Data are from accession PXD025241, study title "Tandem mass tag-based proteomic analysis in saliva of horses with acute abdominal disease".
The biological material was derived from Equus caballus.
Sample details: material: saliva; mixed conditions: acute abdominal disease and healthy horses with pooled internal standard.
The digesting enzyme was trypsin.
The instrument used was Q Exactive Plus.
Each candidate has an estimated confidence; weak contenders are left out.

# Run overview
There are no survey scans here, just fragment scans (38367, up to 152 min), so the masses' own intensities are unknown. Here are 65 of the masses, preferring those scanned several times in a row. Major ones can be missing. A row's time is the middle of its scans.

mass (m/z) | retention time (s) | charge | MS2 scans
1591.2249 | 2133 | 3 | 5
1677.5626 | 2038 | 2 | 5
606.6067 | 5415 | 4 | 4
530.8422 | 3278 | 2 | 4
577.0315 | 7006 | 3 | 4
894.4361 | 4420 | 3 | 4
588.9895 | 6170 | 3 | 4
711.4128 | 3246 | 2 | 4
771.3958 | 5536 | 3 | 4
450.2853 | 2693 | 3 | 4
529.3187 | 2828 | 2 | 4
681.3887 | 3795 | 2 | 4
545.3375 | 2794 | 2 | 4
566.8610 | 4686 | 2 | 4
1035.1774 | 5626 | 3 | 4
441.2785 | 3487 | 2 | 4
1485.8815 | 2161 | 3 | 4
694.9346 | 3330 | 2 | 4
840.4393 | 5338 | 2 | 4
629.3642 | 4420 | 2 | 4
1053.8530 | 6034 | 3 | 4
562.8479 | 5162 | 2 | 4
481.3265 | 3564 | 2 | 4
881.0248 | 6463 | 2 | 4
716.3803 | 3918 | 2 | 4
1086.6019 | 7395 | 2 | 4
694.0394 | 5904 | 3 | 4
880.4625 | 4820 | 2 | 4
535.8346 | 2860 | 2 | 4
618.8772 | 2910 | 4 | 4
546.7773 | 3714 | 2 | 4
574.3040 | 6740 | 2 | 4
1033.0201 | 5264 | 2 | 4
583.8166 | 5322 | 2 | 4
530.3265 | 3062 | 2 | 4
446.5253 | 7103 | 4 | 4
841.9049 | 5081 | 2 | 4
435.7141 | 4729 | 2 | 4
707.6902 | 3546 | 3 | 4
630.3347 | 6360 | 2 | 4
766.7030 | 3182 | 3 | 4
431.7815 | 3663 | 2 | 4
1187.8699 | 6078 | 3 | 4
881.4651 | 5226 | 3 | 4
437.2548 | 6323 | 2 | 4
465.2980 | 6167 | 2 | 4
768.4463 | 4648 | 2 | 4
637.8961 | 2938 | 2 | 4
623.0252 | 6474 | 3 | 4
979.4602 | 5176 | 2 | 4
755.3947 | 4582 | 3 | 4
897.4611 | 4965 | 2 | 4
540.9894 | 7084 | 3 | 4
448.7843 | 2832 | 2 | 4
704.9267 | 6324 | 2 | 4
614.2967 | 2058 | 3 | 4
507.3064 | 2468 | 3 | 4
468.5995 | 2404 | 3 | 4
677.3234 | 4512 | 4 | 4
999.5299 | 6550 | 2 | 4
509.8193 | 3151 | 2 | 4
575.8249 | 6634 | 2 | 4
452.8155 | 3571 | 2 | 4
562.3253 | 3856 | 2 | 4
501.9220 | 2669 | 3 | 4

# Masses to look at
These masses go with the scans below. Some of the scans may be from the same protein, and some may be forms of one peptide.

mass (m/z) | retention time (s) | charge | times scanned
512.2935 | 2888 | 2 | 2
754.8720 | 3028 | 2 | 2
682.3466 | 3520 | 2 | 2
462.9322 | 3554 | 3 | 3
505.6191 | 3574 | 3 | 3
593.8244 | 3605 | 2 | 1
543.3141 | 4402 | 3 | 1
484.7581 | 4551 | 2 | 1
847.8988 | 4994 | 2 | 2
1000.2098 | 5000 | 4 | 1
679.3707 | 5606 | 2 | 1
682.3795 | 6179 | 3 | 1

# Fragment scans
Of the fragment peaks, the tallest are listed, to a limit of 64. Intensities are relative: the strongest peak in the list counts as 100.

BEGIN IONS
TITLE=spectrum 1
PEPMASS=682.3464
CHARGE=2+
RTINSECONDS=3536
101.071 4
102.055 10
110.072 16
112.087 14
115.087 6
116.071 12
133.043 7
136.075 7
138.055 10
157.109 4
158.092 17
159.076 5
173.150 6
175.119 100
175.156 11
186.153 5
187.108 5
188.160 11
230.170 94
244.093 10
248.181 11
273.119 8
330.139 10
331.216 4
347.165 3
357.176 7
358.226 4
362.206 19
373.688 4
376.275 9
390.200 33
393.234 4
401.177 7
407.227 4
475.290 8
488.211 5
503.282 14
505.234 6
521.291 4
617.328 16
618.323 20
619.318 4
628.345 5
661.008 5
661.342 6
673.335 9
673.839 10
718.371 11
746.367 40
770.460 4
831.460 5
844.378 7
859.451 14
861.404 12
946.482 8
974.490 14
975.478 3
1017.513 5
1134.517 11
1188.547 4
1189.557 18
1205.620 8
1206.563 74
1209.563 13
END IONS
Annotated peaks: -
Proposed sequence: no confident match

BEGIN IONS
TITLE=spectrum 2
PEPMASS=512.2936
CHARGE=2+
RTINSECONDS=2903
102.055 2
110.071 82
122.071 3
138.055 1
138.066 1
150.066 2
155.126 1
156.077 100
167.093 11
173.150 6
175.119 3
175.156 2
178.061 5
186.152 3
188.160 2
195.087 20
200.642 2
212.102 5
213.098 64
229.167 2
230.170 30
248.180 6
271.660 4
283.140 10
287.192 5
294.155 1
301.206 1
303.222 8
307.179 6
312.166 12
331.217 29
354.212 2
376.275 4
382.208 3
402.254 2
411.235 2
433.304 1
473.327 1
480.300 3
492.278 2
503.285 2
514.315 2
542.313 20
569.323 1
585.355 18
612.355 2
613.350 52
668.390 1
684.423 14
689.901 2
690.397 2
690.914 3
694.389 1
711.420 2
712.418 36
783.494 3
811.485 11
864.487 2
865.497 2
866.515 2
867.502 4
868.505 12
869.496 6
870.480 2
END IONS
Annotated peaks: y1 156.077 | immonium H 110.071 | y2 213.098 | b4 613.350 | b5 712.418 | whole tag 230.170 | b1 331.217 | b3 542.313 | y2-H2O 195.087 | a4 585.355 | a5 684.423 | b7 868.505 | y3 312.166 | b6 811.485 | internal PNA 283.140 | a1 303.222 | internal PN 212.102 | internal PNAV 382.208 | a6 783.494 | y4 411.235 | p-H2O^2+ 503.285 | a3 514.315 | y1-H2O 138.066 | y3-H2O 294.155
Proposed sequence: [TMT6plex]-TPNAVVGH
Confidence in the match: near certain
Protein: Cysteine-rich secretory protein 3 (CRISP3, O19010)

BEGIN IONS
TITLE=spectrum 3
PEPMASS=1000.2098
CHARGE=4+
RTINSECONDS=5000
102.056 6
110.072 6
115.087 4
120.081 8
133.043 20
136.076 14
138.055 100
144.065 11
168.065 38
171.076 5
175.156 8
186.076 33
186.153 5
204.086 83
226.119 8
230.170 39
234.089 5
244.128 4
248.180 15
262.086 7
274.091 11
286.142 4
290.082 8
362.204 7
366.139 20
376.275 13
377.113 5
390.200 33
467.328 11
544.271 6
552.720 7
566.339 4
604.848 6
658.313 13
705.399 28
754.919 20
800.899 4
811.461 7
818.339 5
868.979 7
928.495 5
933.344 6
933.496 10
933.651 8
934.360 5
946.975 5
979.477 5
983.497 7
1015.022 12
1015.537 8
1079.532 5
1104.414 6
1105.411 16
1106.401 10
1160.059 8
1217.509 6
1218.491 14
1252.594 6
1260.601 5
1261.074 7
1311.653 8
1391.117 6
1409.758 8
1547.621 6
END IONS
Annotated peaks: whole tag 230.170 | b1 390.200 | y8^2+ 705.399 | y9^2+ 754.919 | immonium C(cam) 133.043 | b8 iso1 1105.411 | immonium Y 136.076 | y1 376.275 | b4 658.313 | y13^2+ 1015.022 | y4^2+ 467.328 | y12^2+ 933.496 | y8 1409.758 | y4 933.651 | a1 362.204 | y10^2+ 811.461 | y11^2+ 868.979 | b3 544.271 | b8 1104.414 | b9 1217.509 | y6^2+ 604.848 | b5 818.339 | y14^2+ 1079.532
Proposed sequence: [TMT6plex]-C[Carbamidomethyl]PGNC[Carbamidomethyl]DNGLC[Carbamidomethyl]TNSC[Carbamidomethyl]EYEDLVSNC[Carbamidomethyl]DSLK[TMT6plex]K[TMT6plex] isolated at M+1
Confidence in the match: very likely
Competing matches: [TMT6plex]-C[Carbamidomethyl]PGNC[Carbamidomethyl]DN[Deamidated]GLC[Carbamidomethyl]TNSC[Carbamidomethyl]EYEDLVSNC[Carbamidomethyl]DSLK[TMT6plex]K[TMT6plex], long shot
Either deamidation, or the instrument picked a heavier isotope.
Protein: Cysteine-rich secretory protein 3 (CRISP3, O19010)

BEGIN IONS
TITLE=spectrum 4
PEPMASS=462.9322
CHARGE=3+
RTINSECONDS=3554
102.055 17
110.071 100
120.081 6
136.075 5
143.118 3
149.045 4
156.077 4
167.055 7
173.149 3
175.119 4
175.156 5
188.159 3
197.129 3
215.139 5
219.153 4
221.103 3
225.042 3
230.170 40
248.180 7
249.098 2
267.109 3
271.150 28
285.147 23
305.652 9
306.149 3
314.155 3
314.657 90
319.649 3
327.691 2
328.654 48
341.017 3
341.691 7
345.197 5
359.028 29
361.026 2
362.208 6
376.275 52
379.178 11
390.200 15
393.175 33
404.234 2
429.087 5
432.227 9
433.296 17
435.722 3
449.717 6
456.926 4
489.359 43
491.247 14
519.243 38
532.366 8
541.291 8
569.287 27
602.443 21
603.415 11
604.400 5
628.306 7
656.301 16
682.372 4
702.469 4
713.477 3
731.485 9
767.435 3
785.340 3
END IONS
Annotated peaks: immonium H 110.071 | y1 376.275 | b3^2+ 328.654 | y2 489.359 | whole tag 230.170 | b2 519.243 | b4^2+ 393.175 | y3 602.443 | immonium E 102.055 | b3 656.301 | b1 390.200 | a2 491.247 | y4 731.485 | a3 628.306 | a1 362.208 | b5^2+ 449.717 | p-H2O^3+ 456.926 | b4 785.340 | b3-H2O^2+ 319.649 | y4-H2O 713.477 | internal EH 267.109 | internal EH-H2O 249.098
Proposed sequence: [TMT6plex]-C[Carbamidomethyl]EHELLK[TMT6plex]
Confidence in the match: near certain
Protein: Cysteine-rich secretory protein 3 (CRISP3, O19010)

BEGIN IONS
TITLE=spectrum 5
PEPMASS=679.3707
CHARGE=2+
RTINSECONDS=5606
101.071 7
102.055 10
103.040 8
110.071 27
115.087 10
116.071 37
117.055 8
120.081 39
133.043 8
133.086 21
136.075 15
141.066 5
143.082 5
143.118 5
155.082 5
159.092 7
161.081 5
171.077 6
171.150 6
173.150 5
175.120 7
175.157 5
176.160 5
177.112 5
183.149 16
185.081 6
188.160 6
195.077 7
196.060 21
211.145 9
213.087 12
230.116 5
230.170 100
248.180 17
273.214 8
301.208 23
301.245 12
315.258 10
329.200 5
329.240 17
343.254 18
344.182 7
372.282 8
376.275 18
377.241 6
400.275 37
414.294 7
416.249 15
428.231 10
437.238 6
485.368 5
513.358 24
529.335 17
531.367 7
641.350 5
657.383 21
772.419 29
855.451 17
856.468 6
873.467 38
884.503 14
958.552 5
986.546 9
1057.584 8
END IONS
Annotated peaks: whole tag 230.170 | b5 873.467 | y1 116.071 | b4 772.419 | b3 657.383 | b5-H2O 855.451 | b2 529.335 | b1 416.249 | y2-NH3 213.087 | b6 986.546 | b7 1057.584 | immonium Q 101.071 | immonium W 159.092 | y2 230.116 | a6 958.552
Proposed sequence: [TMT6plex]-WIQDTIAANP
Confidence in the match: near certain
Protein: Glandular kallikrein (KLK1E1, Q6H322)

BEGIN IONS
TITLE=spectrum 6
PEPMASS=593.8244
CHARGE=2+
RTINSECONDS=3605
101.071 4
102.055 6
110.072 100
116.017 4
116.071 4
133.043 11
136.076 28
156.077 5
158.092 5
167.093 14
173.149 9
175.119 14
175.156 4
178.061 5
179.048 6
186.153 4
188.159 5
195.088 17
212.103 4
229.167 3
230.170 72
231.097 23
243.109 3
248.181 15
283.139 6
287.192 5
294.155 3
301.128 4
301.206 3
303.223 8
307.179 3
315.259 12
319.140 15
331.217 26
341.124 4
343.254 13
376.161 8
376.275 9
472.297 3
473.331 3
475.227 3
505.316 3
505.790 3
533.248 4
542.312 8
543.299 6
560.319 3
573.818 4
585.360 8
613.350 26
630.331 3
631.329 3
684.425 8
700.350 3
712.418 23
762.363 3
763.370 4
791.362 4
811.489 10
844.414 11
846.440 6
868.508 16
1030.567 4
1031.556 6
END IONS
Compared with scan 2, the neutral mass is about 163.06 Da heavier. Shared peaks include that scan's b1, b3, b4, b5, b6 and b7. Shifted by that mass: scan 2's y1 to 319.140 (y2 here), y2 to 376.161 (y3 here), y3 to 475.227 (y4 here).
Annotated peaks: immonium H 110.072 | whole tag 230.170 | immonium Y 136.076 | b1 331.217 | b4 613.350 | b5 712.418 | internal GH 195.088 | b7 868.508 | y2 319.140 | internal GH-CO 167.093 | b6 811.489 | b3 542.312 | a1 303.223 | a5 684.425 | y3 376.161 | internal PNA 283.139 | y2-H2O 301.128 | internal PN 212.103 | internal VGH 294.155 | y4 475.227
Proposed sequence: [TMT6plex]-TPNAVVGHY
Confidence in the match: near certain
Protein: Cysteine-rich secretory protein 3 (CRISP3, O19010)

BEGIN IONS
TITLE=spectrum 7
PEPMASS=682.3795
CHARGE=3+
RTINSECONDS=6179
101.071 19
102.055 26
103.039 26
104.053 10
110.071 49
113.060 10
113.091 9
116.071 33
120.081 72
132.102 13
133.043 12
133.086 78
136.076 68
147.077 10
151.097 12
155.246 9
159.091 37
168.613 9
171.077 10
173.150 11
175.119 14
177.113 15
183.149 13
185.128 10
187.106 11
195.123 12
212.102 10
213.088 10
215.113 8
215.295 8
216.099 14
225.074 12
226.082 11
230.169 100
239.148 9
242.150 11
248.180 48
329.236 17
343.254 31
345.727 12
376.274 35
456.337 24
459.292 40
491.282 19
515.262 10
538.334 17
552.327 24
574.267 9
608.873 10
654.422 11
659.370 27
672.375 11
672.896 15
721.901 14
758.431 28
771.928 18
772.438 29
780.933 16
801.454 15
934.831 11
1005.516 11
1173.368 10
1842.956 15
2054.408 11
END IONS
Annotated peaks: whole tag 230.169 | immonium H 110.071 | b6^2+ 459.292 | immonium W 159.091 | y1 116.071 | b1 343.254 | b7^2+ 552.327 | b2 456.337 | immonium Q 101.071 | b11-H2O^2+ 771.928 | b11^2+ 780.933 | b9^2+ 672.896 | b10-NH3^2+ 721.901 | b4^2+ 345.727 | y2-H2O 212.102 | b8^2+ 608.873 | y2-NH3 213.088
Proposed sequence: [TMT6plex]-LIPHVQWIQDTIAANP
Confidence in the match: very likely
Protein: Glandular kallikrein (KLK1E1, Q6H322)

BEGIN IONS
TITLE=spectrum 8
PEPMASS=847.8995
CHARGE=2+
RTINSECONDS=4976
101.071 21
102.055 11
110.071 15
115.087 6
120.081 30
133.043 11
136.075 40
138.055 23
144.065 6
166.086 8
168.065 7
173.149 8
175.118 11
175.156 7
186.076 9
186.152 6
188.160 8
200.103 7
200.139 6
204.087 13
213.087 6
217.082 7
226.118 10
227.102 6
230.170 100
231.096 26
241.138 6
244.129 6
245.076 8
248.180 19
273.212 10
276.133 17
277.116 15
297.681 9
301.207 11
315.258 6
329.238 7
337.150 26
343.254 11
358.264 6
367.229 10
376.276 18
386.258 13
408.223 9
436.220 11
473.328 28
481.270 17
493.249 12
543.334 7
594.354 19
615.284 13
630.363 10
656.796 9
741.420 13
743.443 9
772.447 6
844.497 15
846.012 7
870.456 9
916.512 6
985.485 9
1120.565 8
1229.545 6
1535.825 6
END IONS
Annotated peaks: whole tag 230.170 | immonium F 120.081 | immonium Q 101.071 | b3 594.354 | y2-H2O 276.133 | b2 481.270 | immonium H 110.071 | y2-NH3 277.116 | b4 741.420 | b8^2+ 615.284 | b6^2+ 493.249 | immonium E 102.055 | b1 367.229 | b5 870.456 | b6 985.485 | b9-H2O^2+ 656.796 | y1 166.086 | b8 1229.545
Proposed sequence: [TMT6plex]-HNLFEDEDTAQF
Confidence in the match: near certain
Protein: Glandular kallikrein (KLK1E1, Q6H322)

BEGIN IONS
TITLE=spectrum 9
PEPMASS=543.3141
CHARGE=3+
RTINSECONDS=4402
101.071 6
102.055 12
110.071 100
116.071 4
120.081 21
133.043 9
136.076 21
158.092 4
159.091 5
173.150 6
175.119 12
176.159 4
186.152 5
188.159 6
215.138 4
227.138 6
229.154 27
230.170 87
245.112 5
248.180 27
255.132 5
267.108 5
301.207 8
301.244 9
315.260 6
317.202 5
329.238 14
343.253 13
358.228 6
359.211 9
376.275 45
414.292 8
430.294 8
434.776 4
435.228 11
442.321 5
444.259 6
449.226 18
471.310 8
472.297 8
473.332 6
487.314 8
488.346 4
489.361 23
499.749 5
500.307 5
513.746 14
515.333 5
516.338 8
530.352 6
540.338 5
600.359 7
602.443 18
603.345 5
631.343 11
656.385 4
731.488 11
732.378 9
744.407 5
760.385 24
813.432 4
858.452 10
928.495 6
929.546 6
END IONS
Relative to scan 4, the neutral mass is about 241.15 Da heavier. The peaks in common include that scan's y1, y2, y3 and y4. Moved by the same mass, divided by the ion's charge: that scan's b1 to 631.343 (b4 here), b2 to 760.385 (b5 here), b3^2+ to 449.226 (b6^2+ here), b4^2+ to 513.746 (b7^2+ here).
Annotated peaks: immonium H 110.071 | whole tag 230.170 | y1 376.275 | b5 760.385 | y2 489.361 | b6^2+ 449.226 | y3 602.443 | b7^2+ 513.746 | b1 343.253 | immonium E 102.055 | y4 731.488 | b4 631.343 | immonium C(cam) 133.043 | b3 471.310 | b2 414.292 | a1 315.260 | a4 603.345 | y5^2+ 434.776
Proposed sequence: [TMT6plex]-IAGC[Carbamidomethyl]EHELLK[TMT6plex]
Confidence in the match: near certain
Protein: Cysteine-rich secretory protein 3 (CRISP3, O19010)

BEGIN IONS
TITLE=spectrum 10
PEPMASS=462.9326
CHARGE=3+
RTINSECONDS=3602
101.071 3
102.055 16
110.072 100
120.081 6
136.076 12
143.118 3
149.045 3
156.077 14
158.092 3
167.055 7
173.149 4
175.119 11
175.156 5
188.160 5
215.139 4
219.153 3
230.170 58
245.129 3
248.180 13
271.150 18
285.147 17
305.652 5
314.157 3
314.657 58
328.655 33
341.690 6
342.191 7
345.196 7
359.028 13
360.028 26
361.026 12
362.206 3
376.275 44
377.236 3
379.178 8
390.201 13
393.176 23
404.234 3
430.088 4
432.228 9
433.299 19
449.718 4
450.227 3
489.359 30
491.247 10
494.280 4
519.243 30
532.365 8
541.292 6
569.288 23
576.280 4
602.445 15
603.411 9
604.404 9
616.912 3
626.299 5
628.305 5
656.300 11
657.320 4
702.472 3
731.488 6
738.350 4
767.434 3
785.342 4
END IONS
The same precursor as scan 4. The peaks in common include that scan's b3^2+, b4, b4^2+, b5^2+, y1, y2, y3 and y4.
Annotated peaks: immonium H 110.072 | whole tag 230.170 | y1 376.275 | b3^2+ 328.655 | y2 489.359 | b2 519.243 | b4^2+ 393.176 | immonium E 102.055 | y3 602.445 | b1 390.201 | b3 656.300 | a2 491.247 | y4 731.488 | a3 628.305 | b5^2+ 449.718 | b4 785.342 | a1 362.206
Proposed sequence: [TMT6plex]-C[Carbamidomethyl]EHELLK[TMT6plex]
Confidence in the match: near certain
Protein: Cysteine-rich secretory protein 3 (CRISP3, O19010)

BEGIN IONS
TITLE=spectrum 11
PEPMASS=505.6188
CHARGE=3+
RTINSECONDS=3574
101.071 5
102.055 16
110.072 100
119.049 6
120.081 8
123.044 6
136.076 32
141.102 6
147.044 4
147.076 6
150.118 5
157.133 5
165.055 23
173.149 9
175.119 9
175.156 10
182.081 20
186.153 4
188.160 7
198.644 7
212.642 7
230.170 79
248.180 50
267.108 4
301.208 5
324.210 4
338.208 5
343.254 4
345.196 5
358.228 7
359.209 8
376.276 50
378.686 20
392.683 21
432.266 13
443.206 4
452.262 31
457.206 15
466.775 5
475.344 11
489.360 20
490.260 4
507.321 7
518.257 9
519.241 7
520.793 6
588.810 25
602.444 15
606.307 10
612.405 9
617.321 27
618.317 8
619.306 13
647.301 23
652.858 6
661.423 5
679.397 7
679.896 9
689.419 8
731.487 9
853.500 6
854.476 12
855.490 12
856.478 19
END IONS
Compared with scan 9, this peptide measures about 113.09 Da lighter. Shared peaks include scan 9's y1, y2, y3 and y4. Moved by the same mass, divided by the ion's charge: scan 9's b2 to 301.208 (b1 here), b3 to 358.228 (b2 here), b4 to 518.257 (b3 here), b5 to 647.301 (b4 here), b6^2+ to 392.683 (b5^2+ here).
Annotated peaks: immonium H 110.072 | whole tag 230.170 | y1 376.276 | b4 647.301 | b5^2+ 392.683 | y2 489.360 | immonium E 102.055 | b6^2+ 457.206 | y3 602.444 | a4 619.306 | y4 731.487 | b3 518.257 | b2 358.228 | b1 301.208 | a3 490.260
Proposed sequence: [TMT6plex]-AGC[Carbamidomethyl]EHELLK[TMT6plex]
Confidence in the match: near certain
Protein: Cysteine-rich secretory protein 3 (CRISP3, O19010)

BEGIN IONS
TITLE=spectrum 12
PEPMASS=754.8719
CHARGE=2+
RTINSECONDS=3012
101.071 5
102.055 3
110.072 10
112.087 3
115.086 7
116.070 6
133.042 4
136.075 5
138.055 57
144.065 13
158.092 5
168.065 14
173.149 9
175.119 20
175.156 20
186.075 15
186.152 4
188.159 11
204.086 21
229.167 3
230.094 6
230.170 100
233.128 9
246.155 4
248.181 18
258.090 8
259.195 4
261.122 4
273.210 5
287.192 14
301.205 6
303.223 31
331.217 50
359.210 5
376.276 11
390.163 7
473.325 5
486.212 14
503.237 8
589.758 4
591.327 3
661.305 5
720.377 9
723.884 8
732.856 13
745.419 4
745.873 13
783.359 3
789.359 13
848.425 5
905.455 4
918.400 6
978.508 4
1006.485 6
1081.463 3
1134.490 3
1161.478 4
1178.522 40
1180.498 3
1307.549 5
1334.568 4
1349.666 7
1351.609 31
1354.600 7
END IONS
Annotated peaks: whole tag 230.170 | b1 331.217 | y10 1178.522 | a1 303.223 | y1 175.119 | y4-NH3 486.212 | y7 789.359 | p-H2O^2+ 745.873 | b4 720.377 | y4 503.237 | internal PYE 390.163 | b7 1006.485 | y8 918.400 | y6 661.305 | immonium Q 101.071 | y1-NH3 158.092 | b5 848.425 | immonium Y 136.075 | immonium C(cam) 133.042 | b6 905.455 | y2 246.155 | y10^2+ 589.758 | y10-NH3 1161.478 | a7 978.508 | y9 1081.463 | b3 591.327 | immonium R-NH3 112.087 | immonium E 102.055
Proposed sequence: [TMT6plex]-TPYEQGTPC[Carbamidomethyl]AR
Confidence in the match: near certain
Protein: Cysteine-rich secretory protein 3 (CRISP3, O19010)

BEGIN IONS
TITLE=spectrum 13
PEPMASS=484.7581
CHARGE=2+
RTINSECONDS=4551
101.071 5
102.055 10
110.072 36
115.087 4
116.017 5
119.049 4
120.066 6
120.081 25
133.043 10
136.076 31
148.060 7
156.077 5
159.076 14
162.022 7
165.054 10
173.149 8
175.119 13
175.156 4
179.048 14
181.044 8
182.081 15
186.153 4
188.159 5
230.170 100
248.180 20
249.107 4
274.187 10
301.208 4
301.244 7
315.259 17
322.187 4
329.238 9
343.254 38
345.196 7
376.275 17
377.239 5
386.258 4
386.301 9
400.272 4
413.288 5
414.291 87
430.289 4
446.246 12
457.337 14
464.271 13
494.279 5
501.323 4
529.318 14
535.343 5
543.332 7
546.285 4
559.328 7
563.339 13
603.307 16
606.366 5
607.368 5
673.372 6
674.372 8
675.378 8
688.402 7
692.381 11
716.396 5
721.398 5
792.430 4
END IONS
Annotated peaks: whole tag 230.170 | immonium Y 136.076 | b4 603.307 | y1 182.081 | immonium C(cam) 133.043 | b1 329.238 | a5 688.402 | a1 301.244 | b5 716.396 | b3 546.285 | b2 386.258
Proposed sequence: [TMT6plex]-VGC[Carbamidomethyl]GIAY
Confidence in the match: likely
Protein: Cysteine-rich secretory protein 3 (CRISP3, O19010), if the peptide is right

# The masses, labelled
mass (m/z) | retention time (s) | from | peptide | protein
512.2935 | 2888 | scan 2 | [TMT6plex]-TPNAVVGH | CRISP3
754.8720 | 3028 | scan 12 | [TMT6plex]-TPYEQGTPC[Carbamidomethyl]AR | CRISP3
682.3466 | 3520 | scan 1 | unknown | -
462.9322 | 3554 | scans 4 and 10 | [TMT6plex]-C[Carbamidomethyl]EHELLK[TMT6plex] | CRISP3
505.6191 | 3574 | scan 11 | [TMT6plex]-AGC[Carbamidomethyl]EHELLK[TMT6plex] | CRISP3
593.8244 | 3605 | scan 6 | [TMT6plex]-TPNAVVGHY | CRISP3
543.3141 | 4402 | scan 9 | [TMT6plex]-IAGC[Carbamidomethyl]EHELLK[TMT6plex] | CRISP3
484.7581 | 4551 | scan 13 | [TMT6plex]-VGC[Carbamidomethyl]GIAY (uncertain) | CRISP3, if the peptide is right
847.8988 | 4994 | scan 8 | [TMT6plex]-HNLFEDEDTAQF | KLK1E1
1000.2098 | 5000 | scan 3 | [TMT6plex]-C[Carbamidomethyl]PGNC[Carbamidomethyl]DNGLC[Carbamidomethyl]TNSC[Carbamidomethyl]EYEDLVSNC[Carbamidomethyl]DSLK[TMT6plex]K[TMT6plex] isolated at M+1 | CRISP3
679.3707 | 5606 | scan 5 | [TMT6plex]-WIQDTIAANP | KLK1E1
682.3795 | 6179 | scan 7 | [TMT6plex]-LIPHVQWIQDTIAANP | KLK1E1

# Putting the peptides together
- Scans 2, 3, 4, 6, 9, 10, 11 and 12: 7 peptides of Cysteine-rich secretory protein 3 (CRISP3, O19010). These scans cover residues 131-139 and 183-231 of its 245 residues. Scan 13 may belong here too.
- Scans 5, 7 and 8: 3 peptides of Glandular kallikrein (KLK1E1, Q6H322). These scans cover residues 78-89 and 246-261 of its 261 residues.